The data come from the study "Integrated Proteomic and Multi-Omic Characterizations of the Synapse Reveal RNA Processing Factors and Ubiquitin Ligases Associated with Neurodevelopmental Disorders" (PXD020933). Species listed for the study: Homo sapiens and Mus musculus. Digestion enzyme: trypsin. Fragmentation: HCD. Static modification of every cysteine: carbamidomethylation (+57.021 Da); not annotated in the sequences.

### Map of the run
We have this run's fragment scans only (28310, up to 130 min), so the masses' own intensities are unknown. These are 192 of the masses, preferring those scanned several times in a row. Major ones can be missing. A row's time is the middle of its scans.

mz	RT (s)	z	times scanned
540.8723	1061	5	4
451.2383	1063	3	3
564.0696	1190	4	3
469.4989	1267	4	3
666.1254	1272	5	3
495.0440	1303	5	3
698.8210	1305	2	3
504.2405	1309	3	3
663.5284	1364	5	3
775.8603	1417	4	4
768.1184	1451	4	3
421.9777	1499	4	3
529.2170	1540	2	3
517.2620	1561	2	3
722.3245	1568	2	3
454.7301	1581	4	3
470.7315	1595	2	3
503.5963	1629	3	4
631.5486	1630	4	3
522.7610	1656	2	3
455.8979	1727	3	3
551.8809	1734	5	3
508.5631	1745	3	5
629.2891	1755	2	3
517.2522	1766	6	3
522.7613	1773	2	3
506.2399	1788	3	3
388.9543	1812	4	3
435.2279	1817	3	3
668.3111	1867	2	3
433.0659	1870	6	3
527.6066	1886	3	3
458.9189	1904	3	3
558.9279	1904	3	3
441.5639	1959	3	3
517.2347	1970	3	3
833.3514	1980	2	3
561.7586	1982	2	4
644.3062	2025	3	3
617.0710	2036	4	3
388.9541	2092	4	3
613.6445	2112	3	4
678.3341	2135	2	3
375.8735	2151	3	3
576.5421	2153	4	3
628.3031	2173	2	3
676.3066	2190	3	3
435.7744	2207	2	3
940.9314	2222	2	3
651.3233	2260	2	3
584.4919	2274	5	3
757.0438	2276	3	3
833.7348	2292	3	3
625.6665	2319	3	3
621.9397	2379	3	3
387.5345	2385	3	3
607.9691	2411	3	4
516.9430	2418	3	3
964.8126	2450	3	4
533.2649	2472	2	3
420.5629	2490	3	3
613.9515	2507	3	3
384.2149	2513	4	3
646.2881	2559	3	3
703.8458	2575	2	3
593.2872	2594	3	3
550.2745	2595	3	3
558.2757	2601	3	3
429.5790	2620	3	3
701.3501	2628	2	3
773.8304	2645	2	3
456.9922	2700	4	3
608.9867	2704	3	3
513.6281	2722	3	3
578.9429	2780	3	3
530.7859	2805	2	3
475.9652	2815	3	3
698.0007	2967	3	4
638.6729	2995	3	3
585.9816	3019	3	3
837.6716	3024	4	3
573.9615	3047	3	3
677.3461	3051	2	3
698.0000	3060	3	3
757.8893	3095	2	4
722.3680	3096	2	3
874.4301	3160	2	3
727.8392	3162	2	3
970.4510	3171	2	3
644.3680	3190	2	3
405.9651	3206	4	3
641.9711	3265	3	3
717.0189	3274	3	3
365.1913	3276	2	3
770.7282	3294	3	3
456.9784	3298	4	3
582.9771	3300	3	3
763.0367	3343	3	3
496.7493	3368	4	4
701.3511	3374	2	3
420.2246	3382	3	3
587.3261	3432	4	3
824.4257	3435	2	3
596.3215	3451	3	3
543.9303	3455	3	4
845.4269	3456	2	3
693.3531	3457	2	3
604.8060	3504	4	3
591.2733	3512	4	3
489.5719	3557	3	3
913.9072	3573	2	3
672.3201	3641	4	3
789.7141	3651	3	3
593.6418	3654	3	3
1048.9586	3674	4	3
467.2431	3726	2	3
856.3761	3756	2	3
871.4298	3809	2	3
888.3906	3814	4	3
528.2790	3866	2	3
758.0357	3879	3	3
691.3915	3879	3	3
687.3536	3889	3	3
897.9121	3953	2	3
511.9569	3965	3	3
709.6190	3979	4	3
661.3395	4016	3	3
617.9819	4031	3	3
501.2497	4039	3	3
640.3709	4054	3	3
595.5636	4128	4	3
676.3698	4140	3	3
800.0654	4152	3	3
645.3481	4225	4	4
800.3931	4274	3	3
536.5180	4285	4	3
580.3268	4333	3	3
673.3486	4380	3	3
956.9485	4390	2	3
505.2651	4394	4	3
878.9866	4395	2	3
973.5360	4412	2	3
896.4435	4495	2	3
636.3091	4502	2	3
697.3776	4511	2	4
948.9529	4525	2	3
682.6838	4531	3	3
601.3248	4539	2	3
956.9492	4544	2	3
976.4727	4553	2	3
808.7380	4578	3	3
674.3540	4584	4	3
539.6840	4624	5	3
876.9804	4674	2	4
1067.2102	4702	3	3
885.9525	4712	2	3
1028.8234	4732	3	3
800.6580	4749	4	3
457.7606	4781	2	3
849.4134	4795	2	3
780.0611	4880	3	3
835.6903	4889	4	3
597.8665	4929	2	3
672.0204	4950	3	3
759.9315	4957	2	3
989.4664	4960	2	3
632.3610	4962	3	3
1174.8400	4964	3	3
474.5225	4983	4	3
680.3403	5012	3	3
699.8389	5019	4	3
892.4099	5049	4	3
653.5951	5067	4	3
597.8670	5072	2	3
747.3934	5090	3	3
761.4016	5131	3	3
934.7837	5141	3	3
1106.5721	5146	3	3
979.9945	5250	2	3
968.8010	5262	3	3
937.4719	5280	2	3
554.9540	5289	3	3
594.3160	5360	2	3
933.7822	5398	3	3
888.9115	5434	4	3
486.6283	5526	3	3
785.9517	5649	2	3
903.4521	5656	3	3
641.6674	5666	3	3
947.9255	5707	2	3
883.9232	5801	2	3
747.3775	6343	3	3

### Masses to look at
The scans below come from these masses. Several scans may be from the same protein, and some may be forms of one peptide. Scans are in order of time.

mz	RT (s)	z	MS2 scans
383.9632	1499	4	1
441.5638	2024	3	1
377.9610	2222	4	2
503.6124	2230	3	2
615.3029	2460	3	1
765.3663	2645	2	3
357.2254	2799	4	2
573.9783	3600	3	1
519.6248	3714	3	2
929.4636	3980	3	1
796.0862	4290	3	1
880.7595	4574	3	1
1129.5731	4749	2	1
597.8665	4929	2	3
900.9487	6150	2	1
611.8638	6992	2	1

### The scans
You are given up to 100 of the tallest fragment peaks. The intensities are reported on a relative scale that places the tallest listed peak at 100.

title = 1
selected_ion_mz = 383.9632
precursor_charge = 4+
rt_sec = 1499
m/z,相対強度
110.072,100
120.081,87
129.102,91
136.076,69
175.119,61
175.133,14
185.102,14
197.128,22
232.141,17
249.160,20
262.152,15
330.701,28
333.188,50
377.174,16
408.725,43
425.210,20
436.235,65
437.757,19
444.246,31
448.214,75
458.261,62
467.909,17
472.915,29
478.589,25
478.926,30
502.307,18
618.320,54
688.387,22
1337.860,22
Annotation:
y1	175.119
y2	232.141
y3	333.188
y4	448.214
y6	618.320
y13^3+	478.589
b2	197.128
b8^2+	458.261
internal PRPSLH	688.387
imm. H	110.072
y13^3+ iso1	478.926
Best hit: VPRPSLHQAVDTGR
Match confidence: near certain
From: Protein EFR3 homolog B (EFR3B, Q9Y2G0)

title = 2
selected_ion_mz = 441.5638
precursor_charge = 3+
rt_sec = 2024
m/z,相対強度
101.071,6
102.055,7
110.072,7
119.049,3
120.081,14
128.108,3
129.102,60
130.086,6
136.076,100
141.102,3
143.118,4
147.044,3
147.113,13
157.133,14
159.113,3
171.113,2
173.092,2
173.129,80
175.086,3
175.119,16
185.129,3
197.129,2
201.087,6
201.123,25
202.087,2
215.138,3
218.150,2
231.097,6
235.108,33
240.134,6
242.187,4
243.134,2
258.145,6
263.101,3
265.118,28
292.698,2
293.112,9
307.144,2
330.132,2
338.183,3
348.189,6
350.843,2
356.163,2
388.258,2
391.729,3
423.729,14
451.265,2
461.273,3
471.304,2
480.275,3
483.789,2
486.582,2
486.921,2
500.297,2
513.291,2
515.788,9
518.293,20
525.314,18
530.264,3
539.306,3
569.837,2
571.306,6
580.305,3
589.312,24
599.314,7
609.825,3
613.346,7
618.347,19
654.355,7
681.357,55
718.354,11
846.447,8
Annotation:
y1	175.119
y5	589.312
y6	718.354
y7	846.447
y7^2+	423.729
y8^2+	480.275
y9^2+	515.788
y10^2+	580.305
b2	293.112
y5-64	525.314
y6-64	654.355
y7-64^2+	391.729
y9-64^2+	483.789
y10-18^2+	571.306
b9-18^2+	530.264
a2	265.118
imm. E	102.055
imm. Y	136.076
Best hit: YEALKEPM(+15.99)VAR
Match confidence: near certain
From: Spectrin alpha chain, non-erythrocytic 1 (SPTAN1, Q13813)

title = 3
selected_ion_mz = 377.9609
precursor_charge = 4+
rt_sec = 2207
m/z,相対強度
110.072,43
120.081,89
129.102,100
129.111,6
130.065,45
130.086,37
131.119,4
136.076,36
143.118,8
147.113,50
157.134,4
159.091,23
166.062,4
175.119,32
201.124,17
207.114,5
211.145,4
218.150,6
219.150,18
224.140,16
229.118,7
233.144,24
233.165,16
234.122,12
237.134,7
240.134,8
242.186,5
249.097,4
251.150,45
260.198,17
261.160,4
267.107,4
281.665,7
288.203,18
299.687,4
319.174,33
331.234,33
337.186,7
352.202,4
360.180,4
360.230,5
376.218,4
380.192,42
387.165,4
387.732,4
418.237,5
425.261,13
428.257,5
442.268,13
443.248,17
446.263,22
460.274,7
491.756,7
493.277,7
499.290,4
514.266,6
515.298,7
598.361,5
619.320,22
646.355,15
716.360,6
Annotation:
y1	147.113
y2	260.198
y3	331.234
y4	460.274
y5	646.355
y6^2+	387.732
b2	251.150
b3	380.192
b4	493.277
y1-18	129.102
y1-17	130.086
y2-18	242.186
y4-18	442.268
y4-17	443.248
a3	352.202
internal WEA	387.165
imm. H	110.072
imm. W	159.091
Best hit: LHELNQKWEALK
Match confidence: near certain
From: Spectrin alpha chain, non-erythrocytic 1 (SPTAN1, Q13813)

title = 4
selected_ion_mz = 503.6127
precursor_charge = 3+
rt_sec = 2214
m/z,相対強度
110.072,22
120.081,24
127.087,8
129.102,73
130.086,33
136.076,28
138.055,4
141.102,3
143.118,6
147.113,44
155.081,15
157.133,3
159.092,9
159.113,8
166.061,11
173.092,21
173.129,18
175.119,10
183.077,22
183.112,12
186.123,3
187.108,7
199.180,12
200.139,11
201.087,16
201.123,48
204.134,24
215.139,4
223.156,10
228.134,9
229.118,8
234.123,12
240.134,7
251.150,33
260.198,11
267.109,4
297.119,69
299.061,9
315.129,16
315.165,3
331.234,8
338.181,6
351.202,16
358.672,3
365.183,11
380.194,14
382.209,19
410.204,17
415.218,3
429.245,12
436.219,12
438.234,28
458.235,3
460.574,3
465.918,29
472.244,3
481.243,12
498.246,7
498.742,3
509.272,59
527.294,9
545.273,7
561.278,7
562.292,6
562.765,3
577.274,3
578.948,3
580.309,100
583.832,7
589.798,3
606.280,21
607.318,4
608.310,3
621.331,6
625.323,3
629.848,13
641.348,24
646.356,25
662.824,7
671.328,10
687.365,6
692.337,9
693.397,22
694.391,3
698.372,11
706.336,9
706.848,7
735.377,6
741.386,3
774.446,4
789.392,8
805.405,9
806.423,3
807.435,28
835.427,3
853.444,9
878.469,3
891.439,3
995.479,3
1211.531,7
The same neutral mass as scan 3, at another charge and at about the same time. Shared peaks include scan 3's b2, b3, y1, y2, y3 and y5.
Annotation:
y1	147.113
y2	260.198
y3	331.234
y5	646.356
y6	774.446
y10^2+	629.848
y11^2+	698.372
y11^3+	465.918
b2	251.150
b3	380.194
b5	607.318
b6	735.377
b9^2+	589.798
b10^2+	625.323
y1-18	129.102
y1-17	130.086
y5-17^2+	315.165
y10-17^2+	621.331
a2	223.156
imm. H	110.072
imm. W	159.092
Best hit: LHELNQKWEALK
Match confidence: near certain
From: Spectrin alpha chain, non-erythrocytic 1 (SPTAN1, Q13813)

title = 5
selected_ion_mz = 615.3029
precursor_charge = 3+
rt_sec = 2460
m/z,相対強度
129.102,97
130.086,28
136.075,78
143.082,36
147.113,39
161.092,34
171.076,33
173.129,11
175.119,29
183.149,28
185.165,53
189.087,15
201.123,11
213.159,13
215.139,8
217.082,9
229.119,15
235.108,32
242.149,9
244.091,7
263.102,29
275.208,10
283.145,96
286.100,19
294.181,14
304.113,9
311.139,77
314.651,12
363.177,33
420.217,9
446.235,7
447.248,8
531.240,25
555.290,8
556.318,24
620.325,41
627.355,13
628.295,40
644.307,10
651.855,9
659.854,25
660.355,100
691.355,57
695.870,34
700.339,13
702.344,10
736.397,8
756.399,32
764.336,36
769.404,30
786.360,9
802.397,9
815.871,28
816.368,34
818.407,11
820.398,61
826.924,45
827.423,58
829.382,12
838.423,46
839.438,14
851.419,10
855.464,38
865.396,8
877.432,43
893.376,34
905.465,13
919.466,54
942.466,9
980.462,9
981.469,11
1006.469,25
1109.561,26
Annotation:
y1	175.119
y4	446.235
y7	764.336
y8	893.376
y9	1006.469
b5	531.240
b6	628.295
b6^2+	314.651
b7^2+	363.177
b8	838.423
y7-64	700.339
y8-64	829.382
y9-64	942.466
Best hit: DAKTDPPIIEGNM(+15.99)EAAR
Match confidence: near certain
From: Contactin-1 (CNTN1, Q12860)
Apparently also in the isolation window: STDFAPIKEDFGQEKK (3+, m/z 613.98): y1 147.113, b2 189.087, y2 275.208, b3 304.113, y6 736.397, y7 851.419, y8 980.462

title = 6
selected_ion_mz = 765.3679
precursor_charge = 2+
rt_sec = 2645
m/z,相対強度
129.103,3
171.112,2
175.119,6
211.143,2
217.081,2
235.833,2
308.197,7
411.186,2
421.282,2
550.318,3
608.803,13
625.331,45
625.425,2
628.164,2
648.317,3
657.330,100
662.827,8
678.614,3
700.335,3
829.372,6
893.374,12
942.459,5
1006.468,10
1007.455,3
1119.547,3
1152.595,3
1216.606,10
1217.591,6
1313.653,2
Against scan 5, this peptide measures about 314.17 Da lighter. The peaks in common include scan 5's y1, y8 and y9. Moved by the same mass: scan 5's b5 to 217.081 (b2 here).
Annotation:
y1	175.119
y8	893.374
y9	1006.468
y10	1119.547
y11	1216.606
y11^2+	608.803
y12	1313.653
y12^2+	657.330
b2	217.081
b4	411.186
y7-64	700.335
y9-64	942.459
y11-64	1152.595
y12-64^2+	625.331
y12-18^2+	648.317
internal PI	211.143
internal PPI	308.197
internal PPII	421.282
Best hit: TDPPIIEGNM(+15.99)EAAR
Match confidence: very likely
From: Contactin-1 (CNTN1, Q12860)

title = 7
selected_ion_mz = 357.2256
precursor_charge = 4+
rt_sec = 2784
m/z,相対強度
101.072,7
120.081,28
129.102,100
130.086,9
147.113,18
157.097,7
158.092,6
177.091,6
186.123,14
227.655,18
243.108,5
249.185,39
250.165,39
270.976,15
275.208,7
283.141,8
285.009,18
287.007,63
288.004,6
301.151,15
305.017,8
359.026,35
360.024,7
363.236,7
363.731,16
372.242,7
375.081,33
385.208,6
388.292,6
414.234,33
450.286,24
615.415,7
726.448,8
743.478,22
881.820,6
Annotation:
y1	147.113
y2	275.208
y3	388.292
y5	615.415
y6	743.478
y6^2+	372.242
y8^2+	450.286
b2	186.123
b3	301.151
b4	414.234
y1-18	129.102
y1-17	130.086
y6-17	726.448
y6-17^2+	363.731
b3-18	283.141
imm. Q	101.072
Best hit: GKDLIGVQNLLKK
Match confidence: near certain
From: Spectrin alpha chain, non-erythrocytic 1 (SPTAN1, Q13813)

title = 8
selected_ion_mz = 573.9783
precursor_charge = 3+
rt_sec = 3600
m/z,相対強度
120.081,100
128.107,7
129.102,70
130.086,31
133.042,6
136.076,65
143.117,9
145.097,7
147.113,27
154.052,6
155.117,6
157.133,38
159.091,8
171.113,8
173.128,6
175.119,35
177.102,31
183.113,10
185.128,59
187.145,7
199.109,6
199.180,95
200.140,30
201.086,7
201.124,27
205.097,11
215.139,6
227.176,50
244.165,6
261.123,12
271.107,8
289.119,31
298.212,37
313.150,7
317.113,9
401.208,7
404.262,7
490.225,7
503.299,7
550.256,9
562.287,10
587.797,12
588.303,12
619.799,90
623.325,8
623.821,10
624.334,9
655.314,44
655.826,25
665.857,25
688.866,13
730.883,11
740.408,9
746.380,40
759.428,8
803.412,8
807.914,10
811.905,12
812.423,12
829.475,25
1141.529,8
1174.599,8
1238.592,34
Annotation:
y1	147.113
y4	503.299
y9	1141.529
y10	1238.592
y10^2+	619.799
y11^2+	655.314
b2	227.176
b3	298.212
y1-18	129.102
y1-17	130.086
y10-64	1174.599
y10-64^2+	587.797
a2	199.180
imm. F	120.081
y10-64^2+ iso1	588.303
Best hit: ILALAPTFEM(+15.99)NPMKK
Match confidence: very likely
From: Contactin-1 (CNTN1, Q12860)

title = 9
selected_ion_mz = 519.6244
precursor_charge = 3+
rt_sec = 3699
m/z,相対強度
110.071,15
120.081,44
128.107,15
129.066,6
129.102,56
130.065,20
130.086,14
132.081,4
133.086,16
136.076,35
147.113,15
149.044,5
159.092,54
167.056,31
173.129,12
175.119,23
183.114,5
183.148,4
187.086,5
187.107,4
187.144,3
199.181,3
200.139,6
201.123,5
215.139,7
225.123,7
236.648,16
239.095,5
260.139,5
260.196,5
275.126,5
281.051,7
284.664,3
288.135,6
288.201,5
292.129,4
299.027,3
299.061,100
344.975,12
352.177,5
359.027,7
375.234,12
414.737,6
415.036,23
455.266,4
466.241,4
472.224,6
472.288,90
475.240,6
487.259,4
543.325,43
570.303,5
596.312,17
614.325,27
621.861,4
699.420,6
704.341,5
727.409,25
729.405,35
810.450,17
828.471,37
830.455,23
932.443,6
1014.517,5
Annotation:
y1	175.119
y3	375.234
y4	472.288
y4^2+	236.648
y5	543.325
y6	729.405
y7	830.455
b5	614.325
b6	727.409
b7^2+	414.737
y4-17	455.266
b5-18	596.312
b7-18	810.450
a6	699.420
internal LS-28	173.129
internal LS-18	183.114
internal LT-28	187.144
internal LS	201.123
internal LT	215.139
internal TW-28	260.139
internal TW	288.135
imm. W	159.092
Best hit: NRELTITWAPLSR
Match confidence: near certain
From: Contactin-1 (CNTN1, Q12860)

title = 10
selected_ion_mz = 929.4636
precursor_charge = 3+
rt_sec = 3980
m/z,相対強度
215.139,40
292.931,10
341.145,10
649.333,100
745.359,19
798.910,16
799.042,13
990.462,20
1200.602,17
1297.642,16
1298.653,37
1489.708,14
Annotation:
y9	990.462
y11	1200.602
y12	1297.642
y12^2+	649.333
b2	215.139
b13	1489.708
b13^2+	745.359
Best hit: TILSDDWKDAKTDPPIIEGNMEAAR
Match confidence: toss-up
From: Contactin-1 (CNTN1, Q12860), if the peptide is right

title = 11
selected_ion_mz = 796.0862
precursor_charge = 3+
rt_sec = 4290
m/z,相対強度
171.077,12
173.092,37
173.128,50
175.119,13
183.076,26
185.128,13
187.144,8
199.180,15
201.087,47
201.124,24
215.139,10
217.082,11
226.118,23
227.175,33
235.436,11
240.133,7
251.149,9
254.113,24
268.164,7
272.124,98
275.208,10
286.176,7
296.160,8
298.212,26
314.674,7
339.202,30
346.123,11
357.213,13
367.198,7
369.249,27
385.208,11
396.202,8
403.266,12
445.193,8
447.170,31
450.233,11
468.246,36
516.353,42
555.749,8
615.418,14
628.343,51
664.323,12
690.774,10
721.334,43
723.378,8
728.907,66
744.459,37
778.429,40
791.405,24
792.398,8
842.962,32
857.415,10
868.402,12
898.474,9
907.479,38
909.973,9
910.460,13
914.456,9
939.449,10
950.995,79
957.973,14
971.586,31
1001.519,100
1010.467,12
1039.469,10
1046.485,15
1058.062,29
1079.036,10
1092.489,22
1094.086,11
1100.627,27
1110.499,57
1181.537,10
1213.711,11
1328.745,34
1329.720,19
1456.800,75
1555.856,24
Annotation:
y2	275.208
y3	403.266
y4	516.353
y5	615.418
y6	744.459
y8	971.586
y9	1100.627
y10	1213.711
y11	1328.745
y13	1456.800
y13^2+	728.907
y14	1555.856
y14^2+	778.429
y15^2+	842.962
y16^2+	907.479
y17^2+	950.995
y18^2+	1001.519
y19^2+	1058.062
b2	201.087
b3	272.124
b4	385.208
y16-18^2+	898.474
b2-18	183.076
b3-18	254.113
b4-18	367.198
b5-18	468.246
a2	173.092
a4	357.213
internal AL	185.128
internal LT-28	187.144
internal LT	215.139
internal SE	217.082
internal ALT-18	268.164
internal ALT	286.176
internal SEE	346.123
internal SEEV	445.193
internal TSEE	447.170
Best hit: EAALTSEEVGADLEQVEVLQKK
Match confidence: near certain
From: Spectrin alpha chain, non-erythrocytic 1 (SPTAN1, Q13813)

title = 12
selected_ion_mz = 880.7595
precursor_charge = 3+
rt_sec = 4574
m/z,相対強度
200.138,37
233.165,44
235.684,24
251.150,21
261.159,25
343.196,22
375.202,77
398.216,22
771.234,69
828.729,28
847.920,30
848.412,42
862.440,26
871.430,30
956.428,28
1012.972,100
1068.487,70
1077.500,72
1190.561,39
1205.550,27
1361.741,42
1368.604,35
Annotation:
y10	1205.550
y11	1368.604
y16^2+	956.428
y17^2+	1012.972
y20^2+	1190.561
b2	261.159
b3	375.202
y18-17^2+	1068.487
a2	233.165
Best hit: IFNIQLEDEGIYECEAENIRGK
Match confidence: toss-up
Could also be: IFNIQLEDEGLYECEAENIRGK [toss-up]
From: Contactin-1 (CNTN1, Q12860)

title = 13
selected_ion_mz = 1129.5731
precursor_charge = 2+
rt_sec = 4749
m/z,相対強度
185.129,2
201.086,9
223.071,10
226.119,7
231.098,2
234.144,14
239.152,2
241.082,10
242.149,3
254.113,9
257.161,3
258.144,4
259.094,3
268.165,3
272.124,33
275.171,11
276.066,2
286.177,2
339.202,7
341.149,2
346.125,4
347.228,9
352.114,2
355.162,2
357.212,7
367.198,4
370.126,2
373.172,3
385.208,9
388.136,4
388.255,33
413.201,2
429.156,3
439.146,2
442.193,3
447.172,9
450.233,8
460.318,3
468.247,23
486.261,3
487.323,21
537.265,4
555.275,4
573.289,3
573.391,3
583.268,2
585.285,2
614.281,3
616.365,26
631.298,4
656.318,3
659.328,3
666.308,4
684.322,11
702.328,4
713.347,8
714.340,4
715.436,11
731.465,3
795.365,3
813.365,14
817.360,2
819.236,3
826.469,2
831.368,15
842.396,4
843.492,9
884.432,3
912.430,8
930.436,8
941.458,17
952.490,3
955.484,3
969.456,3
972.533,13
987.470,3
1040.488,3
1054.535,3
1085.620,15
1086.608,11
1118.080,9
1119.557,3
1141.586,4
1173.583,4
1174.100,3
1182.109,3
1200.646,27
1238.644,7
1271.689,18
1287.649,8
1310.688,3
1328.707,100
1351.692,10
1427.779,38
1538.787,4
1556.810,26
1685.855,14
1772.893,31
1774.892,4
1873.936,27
Compared with scan 11, this peptide measures about 128.11 Da lighter. Shared peaks include that scan's b2, b3 and b4. Moved by the same mass: scan 11's y4 to 388.255 (y3 here), y5 to 487.323 (y4 here), y6 to 616.365 (y5 here), y8 to 843.492 (y7 here), y9 to 972.533 (y8 here).
Annotation:
y2	275.171
y3	388.255
y4	487.323
y5	616.365
y6	715.436
y7	843.492
y8	972.533
y9	1085.620
y10	1200.646
y11	1271.689
y12	1328.707
y13	1427.779
y14	1556.810
y15	1685.855
y16	1772.893
y17	1873.936
b2	201.086
b3	272.124
b4	385.208
b5	486.261
b6	573.289
b7	702.328
b8	831.368
b9	930.436
b10	987.470
y2-18	257.161
y2-17	258.144
y7-17	826.469
y12-18	1310.688
y14-18	1538.787
b3-18	254.113
b4-18	367.198
b5-18	468.247
b6-18	555.275
b7-18	684.322
b8-18	813.365
b9-18	912.430
b10-18	969.456
b11-18	1040.488
a4	357.212
internal AL	185.129
internal EE-28	231.098
internal EE-18	241.082
internal LQ	242.149
internal EE	259.094
internal ALT-18	268.165
internal ALT	286.177
internal SEE	346.125
internal TSEE	447.172
Best hit: EAALTSEEVGADLEQVEVLQK
Match confidence: near certain
From: Spectrin alpha chain, non-erythrocytic 1 (SPTAN1, Q13813)

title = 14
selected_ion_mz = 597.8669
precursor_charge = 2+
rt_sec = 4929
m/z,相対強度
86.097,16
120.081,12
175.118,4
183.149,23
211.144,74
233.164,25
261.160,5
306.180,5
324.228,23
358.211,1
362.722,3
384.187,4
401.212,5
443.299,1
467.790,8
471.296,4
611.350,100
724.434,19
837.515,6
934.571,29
Annotation:
y1	175.118
y3	401.212
y5	611.350
y5^2+	306.180
y6	724.434
y6^2+	362.722
y7	837.515
y8	934.571
y8^2+	467.790
b2	261.160
b3	358.211
b4	471.296
y3-17	384.187
a2	233.164
a4	443.299
internal IP-28	183.149
internal IP	211.144
internal IPL	324.228
imm. L/I	86.097
imm. F	120.081
Best hit: FIPLIPIPER
Match confidence: near certain
From: Contactin-1 (CNTN1, Q12860)

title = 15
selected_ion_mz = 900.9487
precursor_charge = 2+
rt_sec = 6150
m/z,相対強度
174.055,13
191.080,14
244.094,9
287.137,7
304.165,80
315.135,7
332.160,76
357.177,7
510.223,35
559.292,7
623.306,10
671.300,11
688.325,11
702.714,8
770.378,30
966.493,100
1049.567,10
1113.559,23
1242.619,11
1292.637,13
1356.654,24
Annotation:
y4	510.223
y5	623.306
y6	770.378
y8	966.493
y9	1113.559
y10	1242.619
y11	1356.654
b2	332.160
b4	559.292
b5	688.325
y9-64	1049.567
b5-17	671.300
a1	191.080
a2	304.165
internal NE	244.094
internal LNE	357.177
Best hit: W(+31.99)LLNEFPVFITM(+15.99)DK
Match confidence: very likely
From: Contactin-1 (CNTN1, Q12860)

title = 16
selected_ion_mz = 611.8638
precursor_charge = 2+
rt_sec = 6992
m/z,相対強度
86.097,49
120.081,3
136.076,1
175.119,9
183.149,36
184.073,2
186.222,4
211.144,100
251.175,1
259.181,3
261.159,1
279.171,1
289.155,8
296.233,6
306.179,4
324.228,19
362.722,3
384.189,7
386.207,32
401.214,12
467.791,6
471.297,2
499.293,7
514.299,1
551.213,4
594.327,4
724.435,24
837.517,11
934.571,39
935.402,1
Relative to scan 14, the neutral mass is about 27.99 Da heavier. Shared peaks include scan 14's y1, y3, y5^2+, y6, y6^2+, y7, y8 and y8^2+. Shifted by that mass: scan 14's b2 to 289.155, b3 to 386.207, b4 to 499.293.
Annotation:
y1	175.119
y3	401.214
y4	514.299
y5^2+	306.179
y6	724.435
y6^2+	362.722
y7	837.517
y8	934.571
y8^2+	467.791
b2	289.155
b3	386.207
b4	499.293
y3-17	384.189
y5-17	594.327
a2	261.159
a4	471.297
internal IP-28	183.149
internal IP	211.144
internal IPL	324.228
imm. L/I	86.097
imm. F	120.081
Best hit: (+27.99)-FIPLIPIPER
Match confidence: very likely
From: Contactin-1 (CNTN1, Q12860)

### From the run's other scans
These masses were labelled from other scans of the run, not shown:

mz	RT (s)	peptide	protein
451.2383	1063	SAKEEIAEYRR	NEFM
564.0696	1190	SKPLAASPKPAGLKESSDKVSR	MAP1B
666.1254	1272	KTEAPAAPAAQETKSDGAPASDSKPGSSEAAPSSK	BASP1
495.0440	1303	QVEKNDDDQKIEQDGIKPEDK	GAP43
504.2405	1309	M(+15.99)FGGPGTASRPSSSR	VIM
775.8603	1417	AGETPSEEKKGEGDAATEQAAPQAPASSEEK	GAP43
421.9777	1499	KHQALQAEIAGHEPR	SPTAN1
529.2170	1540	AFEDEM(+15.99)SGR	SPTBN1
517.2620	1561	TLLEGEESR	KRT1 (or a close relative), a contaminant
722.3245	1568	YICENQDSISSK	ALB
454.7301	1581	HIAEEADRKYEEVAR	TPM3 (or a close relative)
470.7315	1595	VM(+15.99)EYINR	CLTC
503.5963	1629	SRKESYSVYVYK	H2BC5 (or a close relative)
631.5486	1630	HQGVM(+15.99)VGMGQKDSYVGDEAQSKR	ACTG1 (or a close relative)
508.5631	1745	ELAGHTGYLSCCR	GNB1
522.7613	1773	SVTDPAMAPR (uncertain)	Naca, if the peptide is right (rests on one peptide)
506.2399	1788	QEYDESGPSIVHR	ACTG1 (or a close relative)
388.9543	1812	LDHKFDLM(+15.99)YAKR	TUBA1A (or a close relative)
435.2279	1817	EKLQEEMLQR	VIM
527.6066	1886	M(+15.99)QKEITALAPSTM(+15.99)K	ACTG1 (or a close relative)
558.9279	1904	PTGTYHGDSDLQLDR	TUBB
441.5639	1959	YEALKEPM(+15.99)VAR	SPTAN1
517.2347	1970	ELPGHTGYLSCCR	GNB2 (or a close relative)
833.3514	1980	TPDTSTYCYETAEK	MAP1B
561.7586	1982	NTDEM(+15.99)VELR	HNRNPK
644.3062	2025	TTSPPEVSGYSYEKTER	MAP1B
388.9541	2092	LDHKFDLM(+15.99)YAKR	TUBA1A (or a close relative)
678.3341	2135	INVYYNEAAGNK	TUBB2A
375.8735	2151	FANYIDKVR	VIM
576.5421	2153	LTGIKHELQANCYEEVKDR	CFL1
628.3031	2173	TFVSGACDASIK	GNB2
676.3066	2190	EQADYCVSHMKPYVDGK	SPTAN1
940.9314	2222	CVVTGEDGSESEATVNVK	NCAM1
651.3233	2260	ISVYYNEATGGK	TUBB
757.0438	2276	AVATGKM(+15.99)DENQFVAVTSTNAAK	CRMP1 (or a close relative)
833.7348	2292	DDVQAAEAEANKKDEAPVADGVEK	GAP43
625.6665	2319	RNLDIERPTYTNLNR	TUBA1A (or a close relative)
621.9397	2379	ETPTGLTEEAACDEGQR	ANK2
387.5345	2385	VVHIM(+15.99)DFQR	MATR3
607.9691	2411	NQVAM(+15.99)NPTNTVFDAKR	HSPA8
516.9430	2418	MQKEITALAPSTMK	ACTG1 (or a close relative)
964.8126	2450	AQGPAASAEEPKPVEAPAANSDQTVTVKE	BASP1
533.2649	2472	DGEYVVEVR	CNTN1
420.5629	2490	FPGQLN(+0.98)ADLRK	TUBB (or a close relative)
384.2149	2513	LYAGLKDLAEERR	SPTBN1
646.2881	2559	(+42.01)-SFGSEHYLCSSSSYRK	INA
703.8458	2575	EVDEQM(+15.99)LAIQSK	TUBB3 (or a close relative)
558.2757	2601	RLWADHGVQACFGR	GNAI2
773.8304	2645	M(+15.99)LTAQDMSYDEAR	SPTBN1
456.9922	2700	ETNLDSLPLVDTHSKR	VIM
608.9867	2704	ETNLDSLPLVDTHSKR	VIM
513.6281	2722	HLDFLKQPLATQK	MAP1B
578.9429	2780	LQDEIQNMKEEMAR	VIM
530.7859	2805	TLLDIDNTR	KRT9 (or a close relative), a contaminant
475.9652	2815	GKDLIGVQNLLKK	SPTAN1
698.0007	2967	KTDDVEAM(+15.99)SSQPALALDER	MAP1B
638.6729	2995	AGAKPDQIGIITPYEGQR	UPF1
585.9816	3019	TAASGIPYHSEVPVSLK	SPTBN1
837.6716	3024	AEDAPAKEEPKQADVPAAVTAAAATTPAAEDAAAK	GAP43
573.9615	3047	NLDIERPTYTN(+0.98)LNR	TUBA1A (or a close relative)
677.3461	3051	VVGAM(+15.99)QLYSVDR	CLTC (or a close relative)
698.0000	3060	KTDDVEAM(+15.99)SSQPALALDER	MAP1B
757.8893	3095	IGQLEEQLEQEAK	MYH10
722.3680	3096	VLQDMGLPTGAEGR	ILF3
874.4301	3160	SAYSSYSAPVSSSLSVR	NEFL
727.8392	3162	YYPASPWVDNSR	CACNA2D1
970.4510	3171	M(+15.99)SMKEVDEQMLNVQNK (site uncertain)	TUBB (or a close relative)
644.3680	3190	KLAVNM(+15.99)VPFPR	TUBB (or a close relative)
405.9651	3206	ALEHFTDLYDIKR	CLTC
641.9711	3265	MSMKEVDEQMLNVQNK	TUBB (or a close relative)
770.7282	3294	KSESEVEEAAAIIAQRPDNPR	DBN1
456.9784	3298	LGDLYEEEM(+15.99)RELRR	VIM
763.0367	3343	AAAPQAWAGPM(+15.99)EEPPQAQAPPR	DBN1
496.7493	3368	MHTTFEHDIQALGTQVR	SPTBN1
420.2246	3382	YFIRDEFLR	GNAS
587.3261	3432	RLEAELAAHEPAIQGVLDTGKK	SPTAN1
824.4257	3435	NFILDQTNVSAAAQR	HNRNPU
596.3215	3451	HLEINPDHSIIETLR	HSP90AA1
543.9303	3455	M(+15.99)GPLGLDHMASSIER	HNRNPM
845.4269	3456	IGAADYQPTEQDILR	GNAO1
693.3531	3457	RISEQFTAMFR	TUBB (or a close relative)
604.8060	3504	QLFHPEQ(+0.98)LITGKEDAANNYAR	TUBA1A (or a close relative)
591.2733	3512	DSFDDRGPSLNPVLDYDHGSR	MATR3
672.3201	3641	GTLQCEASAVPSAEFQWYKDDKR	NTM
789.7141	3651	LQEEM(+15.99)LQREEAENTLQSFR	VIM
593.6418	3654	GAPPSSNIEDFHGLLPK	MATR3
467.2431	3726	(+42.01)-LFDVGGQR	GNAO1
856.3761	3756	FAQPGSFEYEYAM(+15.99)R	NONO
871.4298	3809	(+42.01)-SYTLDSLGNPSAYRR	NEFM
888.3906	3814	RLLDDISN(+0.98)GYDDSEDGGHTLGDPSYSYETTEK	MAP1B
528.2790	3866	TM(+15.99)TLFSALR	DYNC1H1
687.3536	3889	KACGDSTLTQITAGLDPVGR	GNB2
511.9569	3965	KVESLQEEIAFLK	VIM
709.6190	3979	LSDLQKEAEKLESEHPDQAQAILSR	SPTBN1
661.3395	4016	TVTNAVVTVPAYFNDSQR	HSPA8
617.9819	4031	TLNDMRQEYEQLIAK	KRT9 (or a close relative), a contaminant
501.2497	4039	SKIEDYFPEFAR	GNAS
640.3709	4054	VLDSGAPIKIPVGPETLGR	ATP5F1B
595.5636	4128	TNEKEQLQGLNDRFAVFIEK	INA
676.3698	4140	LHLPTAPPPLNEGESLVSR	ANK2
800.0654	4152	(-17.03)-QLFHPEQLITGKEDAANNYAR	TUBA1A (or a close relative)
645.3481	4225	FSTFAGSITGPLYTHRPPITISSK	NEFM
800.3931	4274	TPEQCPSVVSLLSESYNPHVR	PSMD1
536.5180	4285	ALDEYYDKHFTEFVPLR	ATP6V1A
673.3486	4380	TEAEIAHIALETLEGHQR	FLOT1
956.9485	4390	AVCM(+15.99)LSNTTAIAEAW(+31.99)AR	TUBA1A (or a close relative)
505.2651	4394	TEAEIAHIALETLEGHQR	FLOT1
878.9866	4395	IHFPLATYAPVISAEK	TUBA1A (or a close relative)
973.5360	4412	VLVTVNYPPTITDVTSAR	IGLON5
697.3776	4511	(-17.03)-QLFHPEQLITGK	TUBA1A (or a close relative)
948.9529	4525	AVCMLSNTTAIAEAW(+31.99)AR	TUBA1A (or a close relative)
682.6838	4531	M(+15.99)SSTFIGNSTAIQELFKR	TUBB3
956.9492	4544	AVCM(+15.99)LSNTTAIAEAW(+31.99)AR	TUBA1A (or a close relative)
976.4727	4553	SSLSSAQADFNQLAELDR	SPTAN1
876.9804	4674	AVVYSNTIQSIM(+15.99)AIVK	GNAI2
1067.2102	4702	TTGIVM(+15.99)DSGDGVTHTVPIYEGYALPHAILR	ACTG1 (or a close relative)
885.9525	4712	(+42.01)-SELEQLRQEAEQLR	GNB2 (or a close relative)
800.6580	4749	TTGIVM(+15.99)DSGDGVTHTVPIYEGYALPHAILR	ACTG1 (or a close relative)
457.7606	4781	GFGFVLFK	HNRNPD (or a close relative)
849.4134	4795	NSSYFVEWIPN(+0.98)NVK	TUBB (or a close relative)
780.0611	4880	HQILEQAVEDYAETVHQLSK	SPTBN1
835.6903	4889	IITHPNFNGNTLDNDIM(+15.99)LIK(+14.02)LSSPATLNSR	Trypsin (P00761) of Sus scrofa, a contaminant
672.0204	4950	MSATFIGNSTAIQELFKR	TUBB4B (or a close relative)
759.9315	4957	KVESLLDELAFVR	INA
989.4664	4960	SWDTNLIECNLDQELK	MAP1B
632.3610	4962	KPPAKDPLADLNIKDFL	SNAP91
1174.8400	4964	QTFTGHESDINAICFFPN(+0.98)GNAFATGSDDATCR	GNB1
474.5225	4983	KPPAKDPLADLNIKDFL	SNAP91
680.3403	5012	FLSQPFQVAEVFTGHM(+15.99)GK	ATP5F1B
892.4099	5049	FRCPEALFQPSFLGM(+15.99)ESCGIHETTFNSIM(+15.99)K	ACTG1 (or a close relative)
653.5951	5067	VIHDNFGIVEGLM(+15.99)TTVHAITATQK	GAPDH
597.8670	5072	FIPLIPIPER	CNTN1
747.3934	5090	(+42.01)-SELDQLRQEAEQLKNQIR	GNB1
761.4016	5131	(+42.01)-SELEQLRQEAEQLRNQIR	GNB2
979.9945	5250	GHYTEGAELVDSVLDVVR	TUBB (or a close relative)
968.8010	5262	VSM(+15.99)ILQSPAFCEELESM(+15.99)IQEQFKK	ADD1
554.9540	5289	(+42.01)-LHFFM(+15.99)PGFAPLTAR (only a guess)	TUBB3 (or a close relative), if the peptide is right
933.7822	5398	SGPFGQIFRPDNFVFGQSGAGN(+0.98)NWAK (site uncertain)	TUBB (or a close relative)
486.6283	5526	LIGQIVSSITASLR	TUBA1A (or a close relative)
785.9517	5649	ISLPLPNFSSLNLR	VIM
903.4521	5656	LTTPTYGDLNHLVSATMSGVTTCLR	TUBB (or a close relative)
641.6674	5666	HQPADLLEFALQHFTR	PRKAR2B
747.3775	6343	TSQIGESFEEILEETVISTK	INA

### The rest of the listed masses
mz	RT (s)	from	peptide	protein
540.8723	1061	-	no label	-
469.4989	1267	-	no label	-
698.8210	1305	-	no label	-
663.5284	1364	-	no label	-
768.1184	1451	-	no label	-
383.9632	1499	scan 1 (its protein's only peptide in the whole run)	VPRPSLHQAVDTGR	EFR3B (rests on one peptide)
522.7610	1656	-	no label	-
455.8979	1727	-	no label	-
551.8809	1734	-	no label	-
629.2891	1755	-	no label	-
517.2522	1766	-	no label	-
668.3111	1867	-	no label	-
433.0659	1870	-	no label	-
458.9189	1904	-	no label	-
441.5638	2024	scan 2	YEALKEPM(+15.99)VAR	SPTAN1
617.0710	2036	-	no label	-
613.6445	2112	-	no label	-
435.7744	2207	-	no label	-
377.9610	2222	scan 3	LHELNQKWEALK	SPTAN1
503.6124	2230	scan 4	LHELNQKWEALK	SPTAN1
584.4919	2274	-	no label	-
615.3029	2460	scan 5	DAKTDPPIIEGNM(+15.99)EAAR	CNTN1
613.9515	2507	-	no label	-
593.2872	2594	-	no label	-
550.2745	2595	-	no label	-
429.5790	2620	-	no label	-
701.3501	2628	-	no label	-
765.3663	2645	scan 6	TDPPIIEGNM(+15.99)EAAR	CNTN1
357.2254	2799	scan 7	GKDLIGVQNLLKK	SPTAN1
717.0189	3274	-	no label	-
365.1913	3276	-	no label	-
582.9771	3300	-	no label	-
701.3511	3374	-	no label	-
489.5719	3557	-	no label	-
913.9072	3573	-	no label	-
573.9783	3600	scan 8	ILALAPTFEM(+15.99)NPMKK	CNTN1
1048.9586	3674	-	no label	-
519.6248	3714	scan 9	NRELTITWAPLSR	CNTN1
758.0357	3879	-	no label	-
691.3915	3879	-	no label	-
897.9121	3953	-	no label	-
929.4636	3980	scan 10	TILSDDWKDAKTDPPIIEGNMEAAR (uncertain)	CNTN1, if the peptide is right
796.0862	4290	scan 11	EAALTSEEVGADLEQVEVLQKK	SPTAN1
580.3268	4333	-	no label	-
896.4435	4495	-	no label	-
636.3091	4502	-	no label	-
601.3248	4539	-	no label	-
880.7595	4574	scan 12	IFNIQLEDEGIYECEAENIRGK (I or L uncertain)	CNTN1
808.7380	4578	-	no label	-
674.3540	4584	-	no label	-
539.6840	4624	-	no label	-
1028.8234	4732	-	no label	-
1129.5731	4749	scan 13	EAALTSEEVGADLEQVEVLQK	SPTAN1
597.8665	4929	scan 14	FIPLIPIPER	CNTN1
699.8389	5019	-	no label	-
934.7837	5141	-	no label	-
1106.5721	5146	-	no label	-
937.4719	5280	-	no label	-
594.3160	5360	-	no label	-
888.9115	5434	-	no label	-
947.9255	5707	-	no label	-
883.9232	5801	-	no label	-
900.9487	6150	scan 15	W(+31.99)LLNEFPVFITM(+15.99)DK	CNTN1
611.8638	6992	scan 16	(+27.99)-FIPLIPIPER	CNTN1

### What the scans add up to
- Scans 2, 3, 4, 7, 11 and 13: 5 peptides of Spectrin alpha chain, non-erythrocytic 1 (SPTAN1, Q13813). These scans cover residues 766-776, 813-825, 865-876 and 1111-1132 of its 2472 residues.
- Scans 5, 6, 8, 9, 12, 14, 15 and 16: 7 peptides of Contactin-1 (CNTN1, Q12860). These scans cover residues 172-185, 226-235, 297-318, 408-422, 651-667 and 720-732 of its 1018 residues. Scan 10 may belong here too.